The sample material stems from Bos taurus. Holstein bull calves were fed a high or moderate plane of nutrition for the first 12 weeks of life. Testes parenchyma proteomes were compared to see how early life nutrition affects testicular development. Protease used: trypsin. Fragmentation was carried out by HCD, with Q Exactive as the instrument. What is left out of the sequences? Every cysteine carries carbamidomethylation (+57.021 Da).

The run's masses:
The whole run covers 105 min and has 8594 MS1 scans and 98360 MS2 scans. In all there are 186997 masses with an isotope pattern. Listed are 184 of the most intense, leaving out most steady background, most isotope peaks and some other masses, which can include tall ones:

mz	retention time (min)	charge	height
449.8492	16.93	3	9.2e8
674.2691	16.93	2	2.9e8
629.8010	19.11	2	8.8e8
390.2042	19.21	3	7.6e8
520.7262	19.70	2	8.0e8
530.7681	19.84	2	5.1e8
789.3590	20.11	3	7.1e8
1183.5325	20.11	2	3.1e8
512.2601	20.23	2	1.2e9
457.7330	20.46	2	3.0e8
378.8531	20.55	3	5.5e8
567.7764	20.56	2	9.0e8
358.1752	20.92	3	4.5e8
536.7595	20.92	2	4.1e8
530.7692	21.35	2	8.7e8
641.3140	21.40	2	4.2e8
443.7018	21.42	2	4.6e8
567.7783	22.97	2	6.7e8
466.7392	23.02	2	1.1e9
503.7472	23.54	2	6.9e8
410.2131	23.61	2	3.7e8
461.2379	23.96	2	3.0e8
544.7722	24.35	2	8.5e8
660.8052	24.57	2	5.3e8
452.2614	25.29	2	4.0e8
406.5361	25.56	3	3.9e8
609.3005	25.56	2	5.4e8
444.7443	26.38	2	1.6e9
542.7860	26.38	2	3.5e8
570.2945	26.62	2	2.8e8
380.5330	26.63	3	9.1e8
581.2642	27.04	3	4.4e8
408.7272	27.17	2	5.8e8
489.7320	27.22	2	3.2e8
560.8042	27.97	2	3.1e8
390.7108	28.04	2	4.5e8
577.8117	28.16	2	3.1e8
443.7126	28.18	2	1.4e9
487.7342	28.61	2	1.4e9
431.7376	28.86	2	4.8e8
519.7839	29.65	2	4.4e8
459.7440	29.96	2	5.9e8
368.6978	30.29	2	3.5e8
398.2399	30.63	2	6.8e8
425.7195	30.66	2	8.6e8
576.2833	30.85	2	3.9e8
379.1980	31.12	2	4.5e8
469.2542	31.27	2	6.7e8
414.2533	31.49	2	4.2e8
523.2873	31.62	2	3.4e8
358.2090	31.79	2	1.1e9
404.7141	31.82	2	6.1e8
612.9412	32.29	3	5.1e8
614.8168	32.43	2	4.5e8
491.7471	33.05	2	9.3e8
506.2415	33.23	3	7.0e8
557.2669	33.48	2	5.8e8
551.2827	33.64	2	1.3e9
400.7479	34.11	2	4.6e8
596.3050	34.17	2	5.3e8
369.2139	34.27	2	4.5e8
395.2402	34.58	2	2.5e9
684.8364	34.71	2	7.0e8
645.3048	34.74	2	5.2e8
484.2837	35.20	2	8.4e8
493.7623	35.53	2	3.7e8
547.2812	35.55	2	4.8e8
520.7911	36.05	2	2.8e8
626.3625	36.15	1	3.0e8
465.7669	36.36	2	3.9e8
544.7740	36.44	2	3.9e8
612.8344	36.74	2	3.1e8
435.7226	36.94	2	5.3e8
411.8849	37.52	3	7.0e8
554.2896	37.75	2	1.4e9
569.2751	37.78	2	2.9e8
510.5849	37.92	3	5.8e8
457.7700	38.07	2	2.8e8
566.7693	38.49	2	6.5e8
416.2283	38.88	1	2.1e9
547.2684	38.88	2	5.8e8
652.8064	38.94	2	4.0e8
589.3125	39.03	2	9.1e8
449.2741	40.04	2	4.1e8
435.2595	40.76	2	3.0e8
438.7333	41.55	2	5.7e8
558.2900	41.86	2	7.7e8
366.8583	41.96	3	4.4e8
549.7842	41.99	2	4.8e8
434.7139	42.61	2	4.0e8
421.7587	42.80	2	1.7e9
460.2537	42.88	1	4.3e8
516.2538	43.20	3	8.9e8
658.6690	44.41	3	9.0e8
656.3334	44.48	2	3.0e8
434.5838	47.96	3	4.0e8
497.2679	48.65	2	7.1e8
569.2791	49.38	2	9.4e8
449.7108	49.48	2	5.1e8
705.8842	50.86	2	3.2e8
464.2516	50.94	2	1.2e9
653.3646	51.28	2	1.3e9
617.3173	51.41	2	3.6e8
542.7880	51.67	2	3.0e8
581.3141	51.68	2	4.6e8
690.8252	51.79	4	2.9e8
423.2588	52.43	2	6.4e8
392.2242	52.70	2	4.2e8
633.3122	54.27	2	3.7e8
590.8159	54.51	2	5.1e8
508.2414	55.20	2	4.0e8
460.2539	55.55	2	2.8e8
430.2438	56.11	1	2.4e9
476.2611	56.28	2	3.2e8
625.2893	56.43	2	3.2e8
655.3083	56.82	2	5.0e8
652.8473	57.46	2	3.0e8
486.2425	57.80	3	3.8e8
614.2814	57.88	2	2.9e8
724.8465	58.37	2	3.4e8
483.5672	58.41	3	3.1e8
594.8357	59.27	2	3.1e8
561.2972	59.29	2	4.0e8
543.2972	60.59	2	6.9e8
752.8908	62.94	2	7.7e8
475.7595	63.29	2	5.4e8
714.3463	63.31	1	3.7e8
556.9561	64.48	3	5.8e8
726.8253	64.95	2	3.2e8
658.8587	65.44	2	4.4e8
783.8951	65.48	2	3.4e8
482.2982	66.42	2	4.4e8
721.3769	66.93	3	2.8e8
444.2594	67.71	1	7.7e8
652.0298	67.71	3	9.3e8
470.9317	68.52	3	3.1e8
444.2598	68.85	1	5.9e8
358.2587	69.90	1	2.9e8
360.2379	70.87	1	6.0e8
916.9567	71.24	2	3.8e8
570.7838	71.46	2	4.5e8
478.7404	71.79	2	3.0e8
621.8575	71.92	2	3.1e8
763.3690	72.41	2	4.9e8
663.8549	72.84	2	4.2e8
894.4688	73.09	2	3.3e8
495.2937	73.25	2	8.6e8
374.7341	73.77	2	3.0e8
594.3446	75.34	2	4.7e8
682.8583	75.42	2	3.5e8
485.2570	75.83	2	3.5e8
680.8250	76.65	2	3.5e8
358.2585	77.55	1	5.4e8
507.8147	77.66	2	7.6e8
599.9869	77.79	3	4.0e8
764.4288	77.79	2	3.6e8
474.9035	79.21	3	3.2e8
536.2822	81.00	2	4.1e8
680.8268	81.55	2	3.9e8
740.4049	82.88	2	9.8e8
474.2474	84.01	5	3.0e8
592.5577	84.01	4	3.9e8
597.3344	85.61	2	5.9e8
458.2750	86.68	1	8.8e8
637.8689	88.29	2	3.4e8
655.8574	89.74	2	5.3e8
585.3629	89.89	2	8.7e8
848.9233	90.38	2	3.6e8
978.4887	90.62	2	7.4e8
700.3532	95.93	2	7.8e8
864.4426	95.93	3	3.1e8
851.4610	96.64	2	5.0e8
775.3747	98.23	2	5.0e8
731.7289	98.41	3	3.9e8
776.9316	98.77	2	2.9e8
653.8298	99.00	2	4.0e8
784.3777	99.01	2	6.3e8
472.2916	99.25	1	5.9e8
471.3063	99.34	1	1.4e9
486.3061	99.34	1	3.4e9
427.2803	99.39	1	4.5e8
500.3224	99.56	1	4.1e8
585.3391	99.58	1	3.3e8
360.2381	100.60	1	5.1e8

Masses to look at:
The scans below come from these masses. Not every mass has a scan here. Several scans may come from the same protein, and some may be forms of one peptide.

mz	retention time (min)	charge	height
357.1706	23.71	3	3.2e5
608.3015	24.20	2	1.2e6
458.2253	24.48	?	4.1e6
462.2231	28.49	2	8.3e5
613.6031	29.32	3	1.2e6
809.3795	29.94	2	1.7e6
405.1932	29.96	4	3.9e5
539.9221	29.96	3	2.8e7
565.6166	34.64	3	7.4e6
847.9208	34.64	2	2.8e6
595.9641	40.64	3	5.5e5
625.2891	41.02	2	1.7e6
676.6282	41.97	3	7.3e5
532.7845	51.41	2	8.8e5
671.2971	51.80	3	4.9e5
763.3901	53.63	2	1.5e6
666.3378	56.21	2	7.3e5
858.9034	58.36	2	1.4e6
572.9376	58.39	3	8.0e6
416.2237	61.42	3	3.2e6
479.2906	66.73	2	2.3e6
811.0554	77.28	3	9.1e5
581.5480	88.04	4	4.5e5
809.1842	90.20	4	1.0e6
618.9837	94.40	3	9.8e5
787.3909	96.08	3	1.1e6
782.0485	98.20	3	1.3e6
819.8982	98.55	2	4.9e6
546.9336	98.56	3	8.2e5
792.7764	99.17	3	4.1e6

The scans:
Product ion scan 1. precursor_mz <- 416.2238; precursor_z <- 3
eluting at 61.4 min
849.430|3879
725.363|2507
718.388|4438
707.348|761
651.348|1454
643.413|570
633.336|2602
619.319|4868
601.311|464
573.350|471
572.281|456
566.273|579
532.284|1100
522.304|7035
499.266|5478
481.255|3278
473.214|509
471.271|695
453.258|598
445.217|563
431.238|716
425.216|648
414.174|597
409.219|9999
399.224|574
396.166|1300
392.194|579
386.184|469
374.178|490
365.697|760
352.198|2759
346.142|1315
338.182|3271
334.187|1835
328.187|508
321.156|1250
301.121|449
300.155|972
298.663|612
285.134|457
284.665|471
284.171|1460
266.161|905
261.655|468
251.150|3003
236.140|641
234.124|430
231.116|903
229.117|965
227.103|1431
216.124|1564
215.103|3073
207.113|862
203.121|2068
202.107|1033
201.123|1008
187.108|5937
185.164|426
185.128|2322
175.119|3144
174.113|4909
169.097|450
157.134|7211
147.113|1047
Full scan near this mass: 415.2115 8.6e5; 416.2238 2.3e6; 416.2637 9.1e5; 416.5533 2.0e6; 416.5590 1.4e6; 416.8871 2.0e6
Best hit: LHTFPELAYR (0.99)
Matched peaks: y(3) at 409.219; internal LA-CO at 157.134; y(4) at 522.304; b(4) at 499.266; b(4)-H2O at 481.255; y(2) at 338.182; y(1) at 175.119; b(2) at 251.150; b(3) at 352.198; y(5)-H2O at 633.336; b(6) at 725.363; internal LA at 185.128; b(3)-H2O at 334.187; y(5) at 651.348; internal PE at 227.103; y(2)-NH3 at 321.156; b(6)-H2O at 707.348; y(6)-H2O^2 at 365.697; a(4) at 471.271; b(5)^2 at 298.663; y(3)-NH3 at 392.194; internal HTF at 386.184; y(4)^2 at 261.655

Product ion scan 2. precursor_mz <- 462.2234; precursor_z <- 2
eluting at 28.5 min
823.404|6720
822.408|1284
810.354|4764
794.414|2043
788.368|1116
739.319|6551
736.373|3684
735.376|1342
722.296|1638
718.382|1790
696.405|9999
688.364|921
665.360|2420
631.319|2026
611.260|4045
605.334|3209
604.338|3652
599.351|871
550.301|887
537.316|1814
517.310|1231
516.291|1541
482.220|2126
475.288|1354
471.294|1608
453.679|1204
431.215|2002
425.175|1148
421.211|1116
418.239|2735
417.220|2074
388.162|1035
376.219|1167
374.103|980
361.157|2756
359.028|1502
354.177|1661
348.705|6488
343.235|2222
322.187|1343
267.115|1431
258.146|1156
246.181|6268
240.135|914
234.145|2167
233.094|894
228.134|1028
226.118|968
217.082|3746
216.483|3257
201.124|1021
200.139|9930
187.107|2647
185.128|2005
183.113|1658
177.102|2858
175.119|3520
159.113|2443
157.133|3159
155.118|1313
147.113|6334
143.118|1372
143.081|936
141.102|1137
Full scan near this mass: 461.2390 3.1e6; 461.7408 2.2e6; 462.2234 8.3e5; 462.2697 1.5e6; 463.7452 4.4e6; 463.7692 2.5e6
Best hit: LAQECFR (0.99)
Matched peaks: y(5) at 739.319; y(6) at 810.354; y(4) at 611.260; y(1) at 175.119; a(2) at 157.133; y(5)-H2O^2 at 361.157; y(3) at 482.220; b(2) at 185.128; y(5)-NH3 at 722.296; y(2) at 322.187
Likely co-fragmented peptide: NIPQGAPVK, 2+, precursor 462.27. Ions: y(1) at 147.113; b(2) at 228.134; y(2) at 246.181; y(3) at 343.235; y(5) at 471.294; y(6) at 599.351; y(7) at 696.405

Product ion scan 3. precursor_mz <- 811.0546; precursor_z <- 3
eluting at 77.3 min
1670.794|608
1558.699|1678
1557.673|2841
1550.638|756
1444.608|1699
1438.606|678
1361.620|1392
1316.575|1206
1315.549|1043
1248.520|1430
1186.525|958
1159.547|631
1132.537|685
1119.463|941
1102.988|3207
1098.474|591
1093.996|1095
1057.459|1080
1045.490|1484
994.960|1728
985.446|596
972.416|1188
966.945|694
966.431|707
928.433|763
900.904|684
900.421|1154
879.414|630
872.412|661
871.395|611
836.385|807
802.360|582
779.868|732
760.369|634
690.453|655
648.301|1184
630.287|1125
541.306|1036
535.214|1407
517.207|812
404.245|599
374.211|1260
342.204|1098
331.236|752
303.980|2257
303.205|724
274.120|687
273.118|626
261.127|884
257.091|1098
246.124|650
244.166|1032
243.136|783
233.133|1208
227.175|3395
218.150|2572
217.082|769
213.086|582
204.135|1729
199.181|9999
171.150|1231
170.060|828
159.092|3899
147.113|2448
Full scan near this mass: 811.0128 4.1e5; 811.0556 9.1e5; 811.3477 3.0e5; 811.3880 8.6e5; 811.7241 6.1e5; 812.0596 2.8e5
Best hit: IIDTGGGFILEEEEEEEHTVGK (0.99)
Matched peaks: a(2) at 199.181; b(2) at 227.175; y(20)^2 at 1102.988; y(13) at 1557.673; y(1) at 147.113; y(2) at 204.135; y(18)^2 at 994.960; y(12) at 1444.608; y(19)^2 at 1045.490; y(15)-H2O^2 at 900.421; b(3) at 342.204; y(20)-H2O^2 at 1093.996; y(9) at 1057.459; y(11) at 1315.549; y(5) at 541.306; y(10) at 1186.525; internal DT at 217.082; y(8) at 928.433; y(3) at 303.205; y(17)^2 at 966.431; y(15)-NH3^2 at 900.904; y(21)^2 at 1159.547; internal TGGG at 273.118; y(14) at 1670.794; y(4) at 404.245

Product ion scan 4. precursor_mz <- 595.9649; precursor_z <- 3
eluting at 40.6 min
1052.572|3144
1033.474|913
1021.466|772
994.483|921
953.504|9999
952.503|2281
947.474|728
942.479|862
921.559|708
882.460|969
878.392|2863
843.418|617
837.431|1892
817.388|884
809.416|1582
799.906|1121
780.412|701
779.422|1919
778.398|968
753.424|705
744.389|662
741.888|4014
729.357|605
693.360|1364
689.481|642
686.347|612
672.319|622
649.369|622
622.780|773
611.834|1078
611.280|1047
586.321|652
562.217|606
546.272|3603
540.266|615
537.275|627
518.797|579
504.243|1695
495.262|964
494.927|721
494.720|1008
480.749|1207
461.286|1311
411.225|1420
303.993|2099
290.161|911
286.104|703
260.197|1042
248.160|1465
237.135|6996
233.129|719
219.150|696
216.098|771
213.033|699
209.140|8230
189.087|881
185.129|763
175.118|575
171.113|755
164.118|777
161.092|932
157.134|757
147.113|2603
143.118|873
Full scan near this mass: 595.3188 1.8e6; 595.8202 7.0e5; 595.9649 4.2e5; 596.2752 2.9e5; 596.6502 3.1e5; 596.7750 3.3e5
Best hit: TSDPYADDPIRHSALK (0.99)
Matched peaks: y(13)^2 at 741.888; y(1) at 147.113; y(12)^2 at 693.360; y(8)^2 at 461.286; y(11)^2 at 611.834; y(2) at 260.197; y(13)^3 M+1 at 495.262; a(2) at 161.092; b(2) at 189.087; y(13)^3 at 494.927; y(8) at 921.559; b(3)-H2O at 286.104; y(9)^2 at 518.797
Likely co-fragmented peptide: HVAEVLEYTK, 2+, precursor 594.82. Ions: b(2) at 237.135; y(2) at 248.160; y(3) at 411.225; y(4) at 540.266; b(6) at 649.369; y(8) at 952.503

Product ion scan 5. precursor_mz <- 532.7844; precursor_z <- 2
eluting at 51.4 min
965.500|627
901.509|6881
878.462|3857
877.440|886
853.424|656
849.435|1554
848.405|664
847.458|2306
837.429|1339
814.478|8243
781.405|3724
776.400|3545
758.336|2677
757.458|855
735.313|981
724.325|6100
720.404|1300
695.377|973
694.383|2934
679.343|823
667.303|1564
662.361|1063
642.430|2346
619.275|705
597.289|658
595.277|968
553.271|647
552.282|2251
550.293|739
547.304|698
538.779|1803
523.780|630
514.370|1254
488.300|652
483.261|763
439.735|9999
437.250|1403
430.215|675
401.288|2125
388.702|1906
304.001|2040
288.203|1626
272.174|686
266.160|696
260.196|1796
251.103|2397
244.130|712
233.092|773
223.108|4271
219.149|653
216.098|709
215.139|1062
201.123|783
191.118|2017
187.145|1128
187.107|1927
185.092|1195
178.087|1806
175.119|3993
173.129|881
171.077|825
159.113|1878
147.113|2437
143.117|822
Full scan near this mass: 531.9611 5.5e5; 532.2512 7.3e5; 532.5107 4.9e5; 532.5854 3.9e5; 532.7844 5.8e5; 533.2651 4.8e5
Best hit: VSPSFSAELK (0.99)
Matched peaks: y(8)^2 at 439.735; y(8) at 878.462; y(7) at 781.405; y(6) at 694.383; y(1) at 147.113; b(2) at 187.107; a(2) at 159.113; y(2) at 260.196; internal PSFSAE at 619.275; y(5) at 547.304; prec-H2O^2 at 523.780; y(9) at 965.500

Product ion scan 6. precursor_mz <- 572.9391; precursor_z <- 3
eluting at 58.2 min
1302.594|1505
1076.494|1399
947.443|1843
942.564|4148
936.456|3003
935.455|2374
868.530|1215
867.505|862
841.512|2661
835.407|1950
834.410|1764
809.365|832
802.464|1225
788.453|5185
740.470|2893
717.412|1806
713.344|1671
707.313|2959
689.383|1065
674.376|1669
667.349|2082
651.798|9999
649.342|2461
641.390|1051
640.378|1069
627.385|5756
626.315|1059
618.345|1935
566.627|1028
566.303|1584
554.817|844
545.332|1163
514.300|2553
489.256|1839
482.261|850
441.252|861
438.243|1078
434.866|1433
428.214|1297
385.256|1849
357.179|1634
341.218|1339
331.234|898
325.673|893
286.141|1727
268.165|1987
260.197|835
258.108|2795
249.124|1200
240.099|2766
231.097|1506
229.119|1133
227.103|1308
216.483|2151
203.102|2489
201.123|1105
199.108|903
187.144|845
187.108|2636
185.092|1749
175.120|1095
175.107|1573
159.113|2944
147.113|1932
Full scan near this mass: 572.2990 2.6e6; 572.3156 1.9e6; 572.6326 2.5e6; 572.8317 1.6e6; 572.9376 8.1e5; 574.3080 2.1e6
Best hit: VSVEPEESFSHWQR (0.99)
Matched peaks: y(10)^2 at 651.798; y(11)-H2O^2 at 707.313; a(2) at 159.113; b(2) at 187.108; b(3)-H2O at 268.165; y(7) at 947.443; y(3) at 489.256; y(5) at 713.344; y(5)^2 at 357.179; y(10) at 1302.594; y(8) at 1076.494; y(1) at 175.120; y(4) at 626.315; y(13)^2 at 809.365

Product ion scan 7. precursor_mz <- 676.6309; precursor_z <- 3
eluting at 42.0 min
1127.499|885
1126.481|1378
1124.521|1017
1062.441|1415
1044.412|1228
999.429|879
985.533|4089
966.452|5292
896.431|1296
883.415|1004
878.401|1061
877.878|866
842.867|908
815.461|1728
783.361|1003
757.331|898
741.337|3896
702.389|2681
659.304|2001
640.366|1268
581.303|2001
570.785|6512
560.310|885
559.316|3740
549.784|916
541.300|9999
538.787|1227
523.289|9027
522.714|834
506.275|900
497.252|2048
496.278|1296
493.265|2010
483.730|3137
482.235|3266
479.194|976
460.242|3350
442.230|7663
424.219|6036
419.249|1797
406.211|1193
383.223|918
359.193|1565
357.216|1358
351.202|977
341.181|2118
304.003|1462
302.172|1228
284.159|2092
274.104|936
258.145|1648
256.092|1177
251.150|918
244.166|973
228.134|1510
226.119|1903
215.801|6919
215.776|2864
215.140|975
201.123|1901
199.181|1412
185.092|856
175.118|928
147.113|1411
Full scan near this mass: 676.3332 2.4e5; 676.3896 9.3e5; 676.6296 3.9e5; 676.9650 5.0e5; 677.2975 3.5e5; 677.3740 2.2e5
Best hit: DGTAGAHFM(ox)ASPQCVGYSR (0.90)
Matched peaks: y(8) at 966.452; y(6) at 741.337; y(4) at 482.235; y(8)^2 at 483.730; y(5) at 581.303; b(11) at 1062.441; b(11)-H2O at 1044.412; b(3)-H2O at 256.092; y(10) at 1124.521; b(10)-H2O^2 at 479.194; b(3) at 274.104; y(1) at 175.118; b(8) at 757.331; y(16)^2 at 877.878; b(11)-H2O^2 at 522.714

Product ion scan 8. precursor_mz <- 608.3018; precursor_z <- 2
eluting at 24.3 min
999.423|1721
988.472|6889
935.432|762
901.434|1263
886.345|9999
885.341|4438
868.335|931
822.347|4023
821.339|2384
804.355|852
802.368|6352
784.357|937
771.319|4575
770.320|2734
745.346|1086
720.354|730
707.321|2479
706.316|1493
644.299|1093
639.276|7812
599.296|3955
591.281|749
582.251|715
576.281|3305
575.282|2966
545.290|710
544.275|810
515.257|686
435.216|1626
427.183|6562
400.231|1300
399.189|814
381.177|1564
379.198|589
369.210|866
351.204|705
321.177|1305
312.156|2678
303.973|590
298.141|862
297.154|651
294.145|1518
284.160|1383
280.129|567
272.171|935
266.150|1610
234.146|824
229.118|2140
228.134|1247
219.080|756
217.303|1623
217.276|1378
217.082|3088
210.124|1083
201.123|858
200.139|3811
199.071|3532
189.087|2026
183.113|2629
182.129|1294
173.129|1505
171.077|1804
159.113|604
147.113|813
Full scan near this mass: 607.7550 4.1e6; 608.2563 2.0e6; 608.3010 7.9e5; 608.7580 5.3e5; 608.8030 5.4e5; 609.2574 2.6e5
Best hit: QVSVGTEDQPR (0.99)
Matched peaks: y(9) at 988.472; y(7) at 802.368; prec-H2O^2 at 599.296; a(2) at 200.139; y(3) at 400.231; y(8) at 901.434; b(2) at 228.134; y(5) at 644.299; y(6) at 745.346; b(2)-H2O at 210.124; y(7)-H2O at 784.357; y(2) at 272.171; b(3)-NH3 at 298.141; y(10)^2 at 544.275; y(4) at 515.257; b(3)-H2O at 297.154
Likely co-fragmented peptide: ESIDMGM(ox)NSSK, 2+, precursor 607.76. Ions: y(1) at 147.113; b(2) at 217.082; y(2) at 234.146; y(3) at 321.177; y(4) at 435.216; y(5) at 582.251; y(6) at 639.276; y(7) at 770.320; y(8) at 885.341

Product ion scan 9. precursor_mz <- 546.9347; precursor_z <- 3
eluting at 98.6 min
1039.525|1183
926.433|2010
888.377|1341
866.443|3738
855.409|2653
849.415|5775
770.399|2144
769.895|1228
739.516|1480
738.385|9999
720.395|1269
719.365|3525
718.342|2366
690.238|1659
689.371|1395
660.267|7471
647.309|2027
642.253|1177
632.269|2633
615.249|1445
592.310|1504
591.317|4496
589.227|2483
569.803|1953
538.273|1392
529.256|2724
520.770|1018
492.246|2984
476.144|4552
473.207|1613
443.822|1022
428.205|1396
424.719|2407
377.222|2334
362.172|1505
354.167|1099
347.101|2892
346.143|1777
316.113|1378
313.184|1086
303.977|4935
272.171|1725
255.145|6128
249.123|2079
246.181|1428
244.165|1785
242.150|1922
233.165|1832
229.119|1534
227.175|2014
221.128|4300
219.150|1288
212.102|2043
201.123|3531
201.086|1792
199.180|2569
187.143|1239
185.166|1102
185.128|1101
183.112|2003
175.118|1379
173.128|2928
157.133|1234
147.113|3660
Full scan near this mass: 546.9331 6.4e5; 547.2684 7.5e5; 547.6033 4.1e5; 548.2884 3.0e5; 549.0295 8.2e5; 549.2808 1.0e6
Best hit: CGEEIALQFVDMVK (0.99)
Matched peaks: y(6) at 738.385; b(6) at 660.267; y(7)-NH3 at 849.415; b(4) at 476.144; y(5) at 591.317; y(7) at 866.443; y(1) at 147.113; y(4) at 492.246; b(3) at 347.101; a(6) at 632.269; b(5) at 589.227; y(7)-H2O^2 at 424.719; y(3) at 377.222; internal VDM at 346.143; internal FVD at 362.172; y(2) at 246.181; internal GEE at 316.113; b(6)-H2O at 642.253; internal ALQ at 313.184

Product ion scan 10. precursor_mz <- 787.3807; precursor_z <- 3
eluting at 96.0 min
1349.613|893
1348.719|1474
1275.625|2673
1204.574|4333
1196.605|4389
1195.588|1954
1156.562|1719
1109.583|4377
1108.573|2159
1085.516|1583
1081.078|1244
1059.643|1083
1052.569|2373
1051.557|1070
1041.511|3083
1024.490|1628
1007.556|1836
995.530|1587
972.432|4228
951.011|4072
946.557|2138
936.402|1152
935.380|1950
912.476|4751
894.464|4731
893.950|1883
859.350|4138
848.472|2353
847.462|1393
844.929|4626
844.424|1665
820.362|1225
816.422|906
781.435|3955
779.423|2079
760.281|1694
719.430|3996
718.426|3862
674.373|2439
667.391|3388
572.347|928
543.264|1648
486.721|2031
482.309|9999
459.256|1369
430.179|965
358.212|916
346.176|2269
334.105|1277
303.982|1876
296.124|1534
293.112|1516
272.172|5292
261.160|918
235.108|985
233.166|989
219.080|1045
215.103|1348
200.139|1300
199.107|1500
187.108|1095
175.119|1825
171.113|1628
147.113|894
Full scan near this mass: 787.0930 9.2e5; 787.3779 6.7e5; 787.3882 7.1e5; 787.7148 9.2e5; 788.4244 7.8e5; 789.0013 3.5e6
Best hit: AM(ox)DPEAEVLLAYEMNGQPLPR (0.99)
Matched peaks: y(4) at 482.309; y(2) at 272.172; y(8) at 912.476; y(10) at 1204.574; b(9) at 972.432; b(8) at 859.350; y(7) at 781.435; y(6) at 667.391; y(9) at 1041.511; y(11) at 1275.625; y(1) at 175.119; b(11) at 1156.562; b(7) at 760.281; y(9)-NH3 at 1024.490; b(10) at 1085.516; b(3) at 334.105; b(2) at 219.080
Likely co-fragmented peptide: VDYSGGFEPFSVLR, 2+, precursor 786.89. Ions: b(2) at 215.103; y(6) at 718.426; y(7) at 847.462; y(9) at 1051.557; y(10) at 1108.573

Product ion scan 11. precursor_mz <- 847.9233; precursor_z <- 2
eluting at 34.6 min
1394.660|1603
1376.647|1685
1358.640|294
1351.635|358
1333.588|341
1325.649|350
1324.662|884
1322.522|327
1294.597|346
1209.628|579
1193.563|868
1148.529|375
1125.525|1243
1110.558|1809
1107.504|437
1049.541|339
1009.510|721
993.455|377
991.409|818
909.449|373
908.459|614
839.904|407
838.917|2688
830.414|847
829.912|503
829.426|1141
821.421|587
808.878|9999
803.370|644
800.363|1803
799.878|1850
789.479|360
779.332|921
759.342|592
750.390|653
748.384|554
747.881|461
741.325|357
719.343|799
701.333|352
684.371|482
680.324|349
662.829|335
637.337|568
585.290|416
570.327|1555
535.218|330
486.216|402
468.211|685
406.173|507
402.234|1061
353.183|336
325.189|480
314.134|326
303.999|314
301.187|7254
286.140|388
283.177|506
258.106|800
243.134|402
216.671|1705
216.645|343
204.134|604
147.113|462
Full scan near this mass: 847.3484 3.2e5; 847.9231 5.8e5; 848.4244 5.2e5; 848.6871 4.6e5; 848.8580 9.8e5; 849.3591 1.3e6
Best hit: EAGLDVTTSHNPATPGK (0.99)
Matched peaks: y(3) at 301.187; prec-H2O^2 at 838.917; y(11) at 1110.558; b(14)-H2O at 1376.647; b(14) at 1394.660; y(6) at 570.327; b(11) at 1125.525; y(4) at 402.234; y(13) at 1324.662; b(3) at 258.106; y(10) at 1009.510; b(5)-H2O at 468.211; y(9) at 908.459; y(2) at 204.134; y(8) at 821.421; y(12) at 1209.628; y(15)^2 M+1 at 748.384; y(3)-H2O at 283.177; y(7) at 684.371; y(1) at 147.113; y(15)^2 at 747.881; b(11)-H2O at 1107.504; b(6) at 585.290; b(5) at 486.216; internal GLD at 286.140; b(10)-H2O at 993.455; b(4)-H2O at 353.183; y(13)^2 at 662.829

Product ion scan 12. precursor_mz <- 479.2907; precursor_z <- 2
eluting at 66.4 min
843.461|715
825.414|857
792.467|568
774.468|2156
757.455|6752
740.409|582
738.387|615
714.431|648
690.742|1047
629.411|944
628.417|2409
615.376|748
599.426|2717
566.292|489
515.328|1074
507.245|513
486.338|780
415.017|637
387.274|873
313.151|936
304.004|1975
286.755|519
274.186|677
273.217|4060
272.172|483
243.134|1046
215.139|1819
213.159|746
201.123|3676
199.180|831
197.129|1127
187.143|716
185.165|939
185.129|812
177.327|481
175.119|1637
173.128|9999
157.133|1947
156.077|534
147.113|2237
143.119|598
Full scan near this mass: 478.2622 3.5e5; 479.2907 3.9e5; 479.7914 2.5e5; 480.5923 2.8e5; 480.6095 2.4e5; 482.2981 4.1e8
Best hit: SIELQLVR (0.99)
Matched peaks: a(2) at 173.128; y(6) at 757.455; b(2) at 201.123; y(5) at 628.417; internal IE-CO at 215.139; y(1) at 175.119; y(4) at 515.328; internal IE at 243.134; internal LV-CO at 185.165; y(3) at 387.274; internal LV at 213.159; y(2) at 274.186

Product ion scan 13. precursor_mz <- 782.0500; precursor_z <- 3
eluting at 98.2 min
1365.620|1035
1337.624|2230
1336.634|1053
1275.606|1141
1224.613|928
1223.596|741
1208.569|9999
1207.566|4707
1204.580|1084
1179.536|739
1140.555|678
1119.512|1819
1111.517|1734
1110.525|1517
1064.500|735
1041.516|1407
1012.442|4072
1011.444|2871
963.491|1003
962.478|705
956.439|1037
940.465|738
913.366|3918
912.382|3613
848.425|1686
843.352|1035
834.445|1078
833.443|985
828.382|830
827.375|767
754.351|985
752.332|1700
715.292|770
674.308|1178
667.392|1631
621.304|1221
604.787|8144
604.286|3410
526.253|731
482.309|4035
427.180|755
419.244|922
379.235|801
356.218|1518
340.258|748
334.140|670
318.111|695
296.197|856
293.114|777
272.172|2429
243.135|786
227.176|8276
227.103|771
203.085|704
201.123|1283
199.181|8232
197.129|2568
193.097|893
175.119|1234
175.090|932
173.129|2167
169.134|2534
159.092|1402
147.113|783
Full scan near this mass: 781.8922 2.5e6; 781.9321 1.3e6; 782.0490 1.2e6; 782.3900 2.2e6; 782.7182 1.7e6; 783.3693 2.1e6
Relative to scan 10, the neutral mass is about 15.99 Da lighter. Shared peaks include that scan's y(1), y(2), y(4), y(6), y(9), y(10) and y(11). Shifted by that mass: that scan's b(2) to 203.085, b(3) to 318.111, b(8) to 843.352, b(9) to 956.439, b(11) to 1140.555.
Best hit: AMDPEAEVLLAYEMNGQPLPR (0.90)
Matched peaks: y(4) at 482.309; y(2) at 272.172; y(6) at 667.392; y(9) at 1041.516; y(1) at 175.119; y(11) at 1275.606; y(10) at 1204.580; b(9) at 956.439; b(8) at 843.352; a(2) at 175.090; b(2) at 203.085; b(3) at 318.111; b(11) at 1140.555

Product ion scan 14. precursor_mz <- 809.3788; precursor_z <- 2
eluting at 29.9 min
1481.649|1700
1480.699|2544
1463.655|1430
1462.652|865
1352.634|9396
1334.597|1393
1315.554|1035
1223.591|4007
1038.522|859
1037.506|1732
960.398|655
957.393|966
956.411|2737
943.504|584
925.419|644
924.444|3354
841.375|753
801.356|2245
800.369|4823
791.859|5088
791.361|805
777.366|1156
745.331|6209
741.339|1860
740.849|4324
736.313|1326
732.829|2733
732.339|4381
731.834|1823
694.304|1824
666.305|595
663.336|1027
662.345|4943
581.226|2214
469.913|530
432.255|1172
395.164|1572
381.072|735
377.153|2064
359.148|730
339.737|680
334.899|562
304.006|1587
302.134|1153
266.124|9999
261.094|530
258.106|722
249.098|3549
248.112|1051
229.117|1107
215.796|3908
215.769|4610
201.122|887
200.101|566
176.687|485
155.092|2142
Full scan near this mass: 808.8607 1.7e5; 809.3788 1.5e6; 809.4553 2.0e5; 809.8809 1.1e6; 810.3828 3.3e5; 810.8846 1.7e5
Best hit: HQEGEIFDTEREK (0.99)
Matched peaks: b(2) at 266.124; y(11) at 1352.634; y(5) at 662.345; prec-H2O^2 at 800.369; y(12)-NH3^2 at 732.339; y(12)^2 at 740.849; y(10) at 1223.591; b(2)-NH3 at 249.098; y(7) at 924.444; b(8) at 956.411; y(12) at 1480.699; b(5) at 581.226; b(3)-H2O at 377.153; b(6) at 694.304; y(12)-H2O^2 at 731.834; y(8) at 1037.506; b(3) at 395.164; y(12)-NH3 at 1463.655; y(11)-H2O at 1334.597; b(12)^2 at 736.313; y(3) at 432.255; y(6) at 777.366; b(2)-H2O at 248.112; y(12)-H2O at 1462.652; b(7) at 841.375; internal QE at 258.106

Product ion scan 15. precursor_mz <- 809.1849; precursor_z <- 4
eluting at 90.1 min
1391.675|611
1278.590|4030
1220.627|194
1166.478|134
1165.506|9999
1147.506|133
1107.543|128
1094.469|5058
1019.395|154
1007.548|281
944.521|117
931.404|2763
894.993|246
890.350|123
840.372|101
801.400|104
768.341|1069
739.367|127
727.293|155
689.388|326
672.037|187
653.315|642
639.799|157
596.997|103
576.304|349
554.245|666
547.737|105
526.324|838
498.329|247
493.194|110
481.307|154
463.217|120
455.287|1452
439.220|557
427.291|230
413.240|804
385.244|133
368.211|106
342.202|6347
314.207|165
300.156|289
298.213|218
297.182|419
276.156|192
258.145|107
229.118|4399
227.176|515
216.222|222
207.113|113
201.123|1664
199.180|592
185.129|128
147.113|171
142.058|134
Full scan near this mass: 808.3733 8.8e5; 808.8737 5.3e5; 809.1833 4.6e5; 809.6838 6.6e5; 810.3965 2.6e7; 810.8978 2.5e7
Best hit: FSPEEHPVLALPGAPAQFPVLEEHRPLQK (0.60)
Matched peaks: y(18)^2 at 1007.548; y(15)^2 at 894.993; b(11) at 1220.627; y(18)^3 at 672.037; y(1) at 147.113; b(6) at 727.293; b(10) at 1107.543; a(2) at 207.113; y(2)-NH3 at 258.145; y(15)^3 at 596.997

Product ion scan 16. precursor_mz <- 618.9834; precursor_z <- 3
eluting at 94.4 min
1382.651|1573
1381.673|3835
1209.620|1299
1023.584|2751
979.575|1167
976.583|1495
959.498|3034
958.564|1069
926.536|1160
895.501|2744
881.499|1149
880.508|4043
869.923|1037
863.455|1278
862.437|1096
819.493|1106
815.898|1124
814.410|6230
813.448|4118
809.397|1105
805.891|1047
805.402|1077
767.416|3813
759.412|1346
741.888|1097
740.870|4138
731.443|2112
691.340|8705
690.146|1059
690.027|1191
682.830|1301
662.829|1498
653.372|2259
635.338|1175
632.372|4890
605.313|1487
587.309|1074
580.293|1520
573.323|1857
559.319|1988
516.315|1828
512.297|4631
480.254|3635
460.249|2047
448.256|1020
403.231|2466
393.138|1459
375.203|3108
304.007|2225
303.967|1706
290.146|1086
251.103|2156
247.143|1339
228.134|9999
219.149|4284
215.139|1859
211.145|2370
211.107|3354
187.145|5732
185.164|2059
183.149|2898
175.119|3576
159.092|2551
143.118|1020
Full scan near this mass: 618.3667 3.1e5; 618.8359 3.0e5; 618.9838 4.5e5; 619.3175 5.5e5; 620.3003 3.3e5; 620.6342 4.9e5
Best hit: VQFVGDDDVLNHILDR (0.99)
Matched peaks: b(2) at 228.134; y(12)^2 at 691.340; y(14)^2 at 814.410; internal FV-CO at 219.149; y(13)^2 at 740.870; y(7) at 880.508; y(12) at 1381.673; y(6) at 767.416; y(1) at 175.119; b(2)-NH3 at 211.107; b(3) at 375.203; y(3) at 403.231; y(5) at 653.372; y(4) at 516.315; y(11)^2 at 662.829; y(10)^2 at 605.313; internal FV at 247.143; y(12)-NH3^2 at 682.830; y(10) at 1209.620; y(8) at 979.575; y(2) at 290.146; y(14)-H2O^2 at 805.402; y(14)-NH3^2 at 805.891; y(15)-NH3^2 at 869.923

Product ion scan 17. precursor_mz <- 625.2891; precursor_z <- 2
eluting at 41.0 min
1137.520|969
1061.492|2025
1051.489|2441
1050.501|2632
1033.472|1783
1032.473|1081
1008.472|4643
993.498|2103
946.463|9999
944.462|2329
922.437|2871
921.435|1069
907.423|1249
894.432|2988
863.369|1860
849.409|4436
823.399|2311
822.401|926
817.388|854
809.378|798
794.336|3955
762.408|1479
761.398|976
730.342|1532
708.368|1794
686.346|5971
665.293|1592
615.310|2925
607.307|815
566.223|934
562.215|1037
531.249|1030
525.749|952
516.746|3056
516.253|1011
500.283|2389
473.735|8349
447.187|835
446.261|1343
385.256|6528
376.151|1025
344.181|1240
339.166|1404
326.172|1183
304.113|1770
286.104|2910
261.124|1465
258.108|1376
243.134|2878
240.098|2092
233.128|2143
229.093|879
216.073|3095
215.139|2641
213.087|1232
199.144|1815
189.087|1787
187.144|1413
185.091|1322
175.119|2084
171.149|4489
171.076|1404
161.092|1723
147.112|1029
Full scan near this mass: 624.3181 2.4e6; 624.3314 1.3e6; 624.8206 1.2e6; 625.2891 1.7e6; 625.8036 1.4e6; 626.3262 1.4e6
Compared with scan 4, the neutral mass is about 536.31 Da lighter. Recurring here: scan 4's b(2). Moved by the same mass, divided by the ion's charge: scan 4's y(8) to 385.256 (y(3) here), y(13)^2 to 473.735 (y(8)^2 here).
Best hit: TSDPYADDPIR (0.99)
Matched peaks: y(8) at 946.463; y(8)^2 at 473.735; y(3) at 385.256; y(6) at 686.346; y(7) at 849.409; y(5) at 615.310; b(3)-H2O at 286.104; y(4) at 500.283; y(1) at 175.119; y(9) at 1061.492; b(2) at 189.087; b(3) at 304.113; a(2) at 161.092; b(2)-H2O at 171.076; internal DPI at 326.172; internal PYADD at 562.215; y(9)^2 at 531.249; internal DPY at 376.151; internal DPYA at 447.187

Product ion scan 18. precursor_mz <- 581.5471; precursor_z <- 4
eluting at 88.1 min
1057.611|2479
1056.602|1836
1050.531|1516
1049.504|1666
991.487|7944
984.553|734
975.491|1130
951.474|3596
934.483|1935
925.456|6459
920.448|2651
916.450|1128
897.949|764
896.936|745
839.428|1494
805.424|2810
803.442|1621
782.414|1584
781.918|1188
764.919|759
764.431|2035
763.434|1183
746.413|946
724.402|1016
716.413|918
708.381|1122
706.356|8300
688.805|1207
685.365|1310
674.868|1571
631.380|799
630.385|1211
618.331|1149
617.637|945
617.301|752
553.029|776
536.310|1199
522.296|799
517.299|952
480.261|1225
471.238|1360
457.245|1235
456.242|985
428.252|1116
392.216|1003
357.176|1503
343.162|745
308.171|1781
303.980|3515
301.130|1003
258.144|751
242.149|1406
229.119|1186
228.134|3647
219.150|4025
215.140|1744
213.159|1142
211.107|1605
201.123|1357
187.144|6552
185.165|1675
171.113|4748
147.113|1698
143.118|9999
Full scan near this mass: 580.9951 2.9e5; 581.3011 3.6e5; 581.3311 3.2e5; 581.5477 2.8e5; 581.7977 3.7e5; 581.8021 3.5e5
Compared with scan 16, this peptide measures about 468.23 Da heavier. The peaks in common include scan 16's b(2). Shifted by that mass, divided by the ion's charge: scan 16's y(4) to 984.553 (y(9) here), y(10)^2 to 839.428 (y(15)^2 here), y(11)^2 to 896.936 (y(16)^2 here), y(12)^2 to 925.456 (y(17)^2 here).
Best hit: VQFVGDDDVLNHILDREGGPK (0.99)
Matched peaks: y(17)^2 at 925.456; b(2) at 228.134; y(1) at 147.113; b(2)-NH3 at 211.107; y(14)^2 M+1 at 782.414; y(12)^2 at 674.868; y(15)^2 at 839.428; b(4)-NH3 at 457.245; y(14)^2 at 781.918; y(11)^2 at 618.331; y(17)-H2O^2 at 916.450; y(13)^2 at 724.402; y(17)^3 M+1 at 617.637; y(17)^3 at 617.301; y(16)^2 at 896.936; y(9) at 984.553
Likely co-fragmented peptide: GIADVPEWFK, 2+, precursor 581.30. Ions: b(2) at 171.113; b(3) at 242.149; b(4) at 357.176; b(5) at 456.242; y(3) at 480.261; y(5) at 706.356; y(6) at 805.424; y(7) at 920.448; y(8) at 991.487

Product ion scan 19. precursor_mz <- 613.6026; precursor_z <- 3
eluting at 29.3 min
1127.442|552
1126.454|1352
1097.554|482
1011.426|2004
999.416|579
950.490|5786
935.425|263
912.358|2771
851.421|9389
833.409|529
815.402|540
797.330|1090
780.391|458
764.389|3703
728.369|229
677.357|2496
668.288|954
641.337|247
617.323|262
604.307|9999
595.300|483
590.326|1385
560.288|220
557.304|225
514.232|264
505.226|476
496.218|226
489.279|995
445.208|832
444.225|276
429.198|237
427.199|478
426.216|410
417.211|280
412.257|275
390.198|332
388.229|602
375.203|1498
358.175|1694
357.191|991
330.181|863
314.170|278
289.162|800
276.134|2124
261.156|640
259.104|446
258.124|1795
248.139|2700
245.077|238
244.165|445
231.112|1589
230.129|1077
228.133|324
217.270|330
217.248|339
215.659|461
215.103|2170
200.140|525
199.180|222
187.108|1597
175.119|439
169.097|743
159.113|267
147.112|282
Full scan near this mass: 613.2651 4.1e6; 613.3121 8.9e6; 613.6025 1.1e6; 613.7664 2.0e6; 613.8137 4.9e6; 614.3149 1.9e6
Best hit: NYHSGNGEEAYENLNK (0.90)
Matched peaks: y(7) at 851.421; y(2) at 261.156; y(7)-H2O at 833.409; y(6) at 780.391; y(7)^2 at 426.216; y(1) at 147.112; y(7)-H2O^2 at 417.211; y(5) at 617.323
Likely co-fragmented peptide: QFVSSSTTVNR, 2+, precursor 613.31. Ions: y(1) at 175.119; b(2) at 276.134; y(2) at 289.162; b(3) at 375.203; y(3) at 388.229; y(4) at 489.279; y(5) at 590.326; y(6) at 677.357; y(7) at 764.389; y(9) at 950.490; y(10) at 1097.554

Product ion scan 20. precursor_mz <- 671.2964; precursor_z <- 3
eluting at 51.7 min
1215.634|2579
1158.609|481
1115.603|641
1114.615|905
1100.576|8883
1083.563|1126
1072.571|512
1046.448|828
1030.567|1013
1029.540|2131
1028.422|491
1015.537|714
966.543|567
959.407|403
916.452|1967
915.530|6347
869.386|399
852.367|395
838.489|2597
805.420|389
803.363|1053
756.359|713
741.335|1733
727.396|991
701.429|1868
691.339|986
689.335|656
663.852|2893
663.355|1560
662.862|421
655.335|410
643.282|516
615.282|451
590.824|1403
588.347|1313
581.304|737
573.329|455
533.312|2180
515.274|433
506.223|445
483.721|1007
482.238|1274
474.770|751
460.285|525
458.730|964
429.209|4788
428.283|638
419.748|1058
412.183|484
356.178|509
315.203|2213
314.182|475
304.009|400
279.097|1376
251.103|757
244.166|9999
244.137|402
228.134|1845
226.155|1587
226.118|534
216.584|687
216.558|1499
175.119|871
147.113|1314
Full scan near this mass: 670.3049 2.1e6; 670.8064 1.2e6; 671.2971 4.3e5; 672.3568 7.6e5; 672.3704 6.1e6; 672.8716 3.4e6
Compared with scan 7, this peptide measures about 16.00 Da lighter. The peaks in common include that scan's y(1), y(4), y(5), y(6) and y(8)^2. Shifted by that mass: scan 7's b(11) to 1046.448.
Best hit: DGTAGAHFMASPQCVGYSR (0.90)
Matched peaks: y(6) at 741.335; y(4) at 482.238; y(8)^2 at 483.721; y(1) at 175.119; b(11) at 1046.448; y(5) at 581.304; b(11)-H2O at 1028.422; b(10) at 959.407; y(2)-H2O at 244.137; y(7) at 869.386; y(7)-NH3 at 852.367

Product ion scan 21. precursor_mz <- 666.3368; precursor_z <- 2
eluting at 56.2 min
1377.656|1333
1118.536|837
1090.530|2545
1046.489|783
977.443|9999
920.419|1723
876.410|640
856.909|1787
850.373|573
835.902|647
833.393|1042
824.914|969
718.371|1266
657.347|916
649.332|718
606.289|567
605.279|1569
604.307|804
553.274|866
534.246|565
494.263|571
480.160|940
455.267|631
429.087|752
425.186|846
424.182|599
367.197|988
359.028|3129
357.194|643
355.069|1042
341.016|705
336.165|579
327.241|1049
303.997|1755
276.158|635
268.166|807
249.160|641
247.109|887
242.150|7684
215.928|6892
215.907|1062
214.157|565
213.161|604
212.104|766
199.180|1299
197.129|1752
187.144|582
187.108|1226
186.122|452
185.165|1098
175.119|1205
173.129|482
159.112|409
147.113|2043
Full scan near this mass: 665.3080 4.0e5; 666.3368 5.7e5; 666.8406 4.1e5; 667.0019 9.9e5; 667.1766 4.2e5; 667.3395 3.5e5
Best hit: GALLGSDLAEEEK (0.99)
Matched peaks: y(9) at 977.443; b(3) at 242.150; y(10) at 1090.530; y(1) at 147.113; y(8) at 920.419; y(5) at 605.279; y(6) at 718.371; y(7) at 833.393; y(2) at 276.158; a(3) at 214.157; y(4) at 534.246

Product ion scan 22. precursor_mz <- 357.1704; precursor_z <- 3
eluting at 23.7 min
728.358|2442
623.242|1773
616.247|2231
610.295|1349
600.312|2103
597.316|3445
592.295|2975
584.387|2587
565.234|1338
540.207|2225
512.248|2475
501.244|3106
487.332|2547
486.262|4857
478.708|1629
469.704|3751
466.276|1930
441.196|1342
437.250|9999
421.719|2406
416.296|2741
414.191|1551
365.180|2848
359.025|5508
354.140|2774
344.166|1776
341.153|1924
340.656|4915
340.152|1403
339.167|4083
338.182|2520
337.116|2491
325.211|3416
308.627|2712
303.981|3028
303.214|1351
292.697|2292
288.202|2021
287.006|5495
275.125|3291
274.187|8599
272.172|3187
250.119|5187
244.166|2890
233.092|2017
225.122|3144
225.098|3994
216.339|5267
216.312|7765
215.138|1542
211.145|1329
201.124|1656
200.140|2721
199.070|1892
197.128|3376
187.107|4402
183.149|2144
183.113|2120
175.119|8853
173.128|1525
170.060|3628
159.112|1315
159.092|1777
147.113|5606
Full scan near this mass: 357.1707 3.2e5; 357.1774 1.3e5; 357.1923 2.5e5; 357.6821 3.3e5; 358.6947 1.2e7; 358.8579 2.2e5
Best hit: LEDDMYRK (0.90)
Matched peaks: y(1) at 147.113; y(7)-H2O^2 at 469.704; y(4) at 597.316; b(2)-H2O at 225.122; y(3) at 466.276; y(7)^2 at 478.708; y(6)^2 at 414.191; a(2) at 215.138; b(3)-H2O at 340.152; y(2) at 303.214
Likely co-fragmented peptide: HHPEDVEPALRK, 4+, precursor 357.69. Ions: b(2) at 275.125; y(3) at 416.296; y(4) at 487.332; y(5) at 584.387; b(5) at 616.247

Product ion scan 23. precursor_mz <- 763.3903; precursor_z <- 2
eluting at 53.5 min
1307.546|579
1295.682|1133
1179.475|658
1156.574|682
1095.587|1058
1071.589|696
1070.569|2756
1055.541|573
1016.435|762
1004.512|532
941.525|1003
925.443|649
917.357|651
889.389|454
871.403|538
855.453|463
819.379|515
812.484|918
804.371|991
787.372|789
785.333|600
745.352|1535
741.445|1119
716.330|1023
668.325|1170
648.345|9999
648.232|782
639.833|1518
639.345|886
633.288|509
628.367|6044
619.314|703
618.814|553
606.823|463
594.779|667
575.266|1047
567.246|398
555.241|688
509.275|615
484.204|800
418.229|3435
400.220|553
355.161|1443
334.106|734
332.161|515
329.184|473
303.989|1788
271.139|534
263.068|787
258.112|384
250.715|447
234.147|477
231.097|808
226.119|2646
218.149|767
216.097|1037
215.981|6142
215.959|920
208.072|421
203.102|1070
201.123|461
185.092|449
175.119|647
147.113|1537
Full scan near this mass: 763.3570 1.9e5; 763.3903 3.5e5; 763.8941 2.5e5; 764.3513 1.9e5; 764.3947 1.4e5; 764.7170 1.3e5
Best hit: TEPQEEAIPLPSSK (0.99)
Matched peaks: y(12)^2 at 648.345; y(6) at 628.367; y(4) at 418.229; y(10) at 1070.569; internal PQ at 226.119; y(1) at 147.113; y(12)-NH3^2 at 639.833; internal EPQ at 355.161; internal PQEEAI at 668.325; y(12) at 1295.682; y(7) at 741.445; a(2) at 203.102; y(9) at 941.525; y(8) at 812.484; y(12)-H2O^2 at 639.345; b(2) at 231.097; internal EPQE at 484.204; internal PQEEA at 555.241; b(7) at 785.333; y(4)-H2O at 400.220; y(2) at 234.147; internal PS at 185.092; b(5)-H2O at 567.246

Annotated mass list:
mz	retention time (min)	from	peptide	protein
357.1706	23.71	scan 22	LEDDMYRK	XPA
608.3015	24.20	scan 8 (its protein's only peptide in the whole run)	QVSVGTEDQPR	MARVEL domain-containing protein (A0AAA9TP31) (rests on one peptide)
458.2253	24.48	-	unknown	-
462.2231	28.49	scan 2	LAQECFR	NUB1
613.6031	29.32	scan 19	NYHSGNGEEAYENLNK	NUB1
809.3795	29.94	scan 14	HQEGEIFDTEREK	RPL6
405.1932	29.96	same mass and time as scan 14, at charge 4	HQEGEIFDTEREK	RPL6
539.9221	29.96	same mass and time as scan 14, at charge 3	HQEGEIFDTEREK	RPL6
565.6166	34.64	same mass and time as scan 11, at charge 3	EAGLDVTTSHNPATPGK	a variant or close relative of PHGDH
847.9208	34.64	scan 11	EAGLDVTTSHNPATPGK	a variant or close relative of PHGDH
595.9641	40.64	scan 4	TSDPYADDPIRHSALK	SUOX
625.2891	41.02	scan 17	TSDPYADDPIR	SUOX
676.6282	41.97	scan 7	DGTAGAHFM(ox)ASPQCVGYSR	POFUT1
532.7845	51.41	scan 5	VSPSFSAELK	ORC2
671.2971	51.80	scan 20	DGTAGAHFMASPQCVGYSR	POFUT1
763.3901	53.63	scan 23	TEPQEEAIPLPSSK	POLR1G
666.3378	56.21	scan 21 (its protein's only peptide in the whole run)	GALLGSDLAEEEK	RRP8 (rests on one peptide)
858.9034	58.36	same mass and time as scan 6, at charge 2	VSVEPEESFSHWQR	SUOX
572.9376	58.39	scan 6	VSVEPEESFSHWQR	SUOX
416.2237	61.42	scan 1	LHTFPELAYR	FARSB
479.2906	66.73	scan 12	SIELQLVR	VPS26C
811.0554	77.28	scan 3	IIDTGGGFILEEEEEEEHTVGK	XPA
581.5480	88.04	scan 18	VQFVGDDDVLNHILDREGGPK	ORC2
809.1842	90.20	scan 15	FSPEEHPVLALPGAPAQFPVLEEHRPLQK (uncertain)	POFUT1, if the peptide is right
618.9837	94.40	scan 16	VQFVGDDDVLNHILDR	ORC2
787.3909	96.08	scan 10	AM(ox)DPEAEVLLAYEMNGQPLPR	SUOX
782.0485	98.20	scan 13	AMDPEAEVLLAYEMNGQPLPR	SUOX
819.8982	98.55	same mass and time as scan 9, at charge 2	CGEEIALQFVDMVK	PHGDH
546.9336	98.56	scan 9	CGEEIALQFVDMVK	PHGDH
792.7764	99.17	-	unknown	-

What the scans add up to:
- Scans 2 and 19: 2 peptides of Negative regulator of ubiquitin like proteins 1 (NUB1, A0ABI0NXB6). These scans cover residues 308-314 and 349-364 of its 625 residues.
- Scans 3 and 22: 2 peptides of XPA, DNA damage recognition and repair factor (XPA, F6QUH2). These scans cover residues 81-102 and 265-272 of its 286 residues.
- Scans 4, 6, 10, 13 and 17: 4 peptides of Sulfite oxidase, mitochondrial (SUOX, Q3MHX0). These scans cover residues 174-189, 341-361 and 386-399 of its 547 residues.
- Scans 5, 16 and 18: 3 peptides of Origin recognition complex subunit 2 (ORC2, A6QNM3). These scans cover residues 15-35 and 280-289 of its 577 residues.
- Scans 9 and 11: 2 peptides of D-3-phosphoglycerate dehydrogenase (PHGDH, Q5EAD2) or of its close relatives.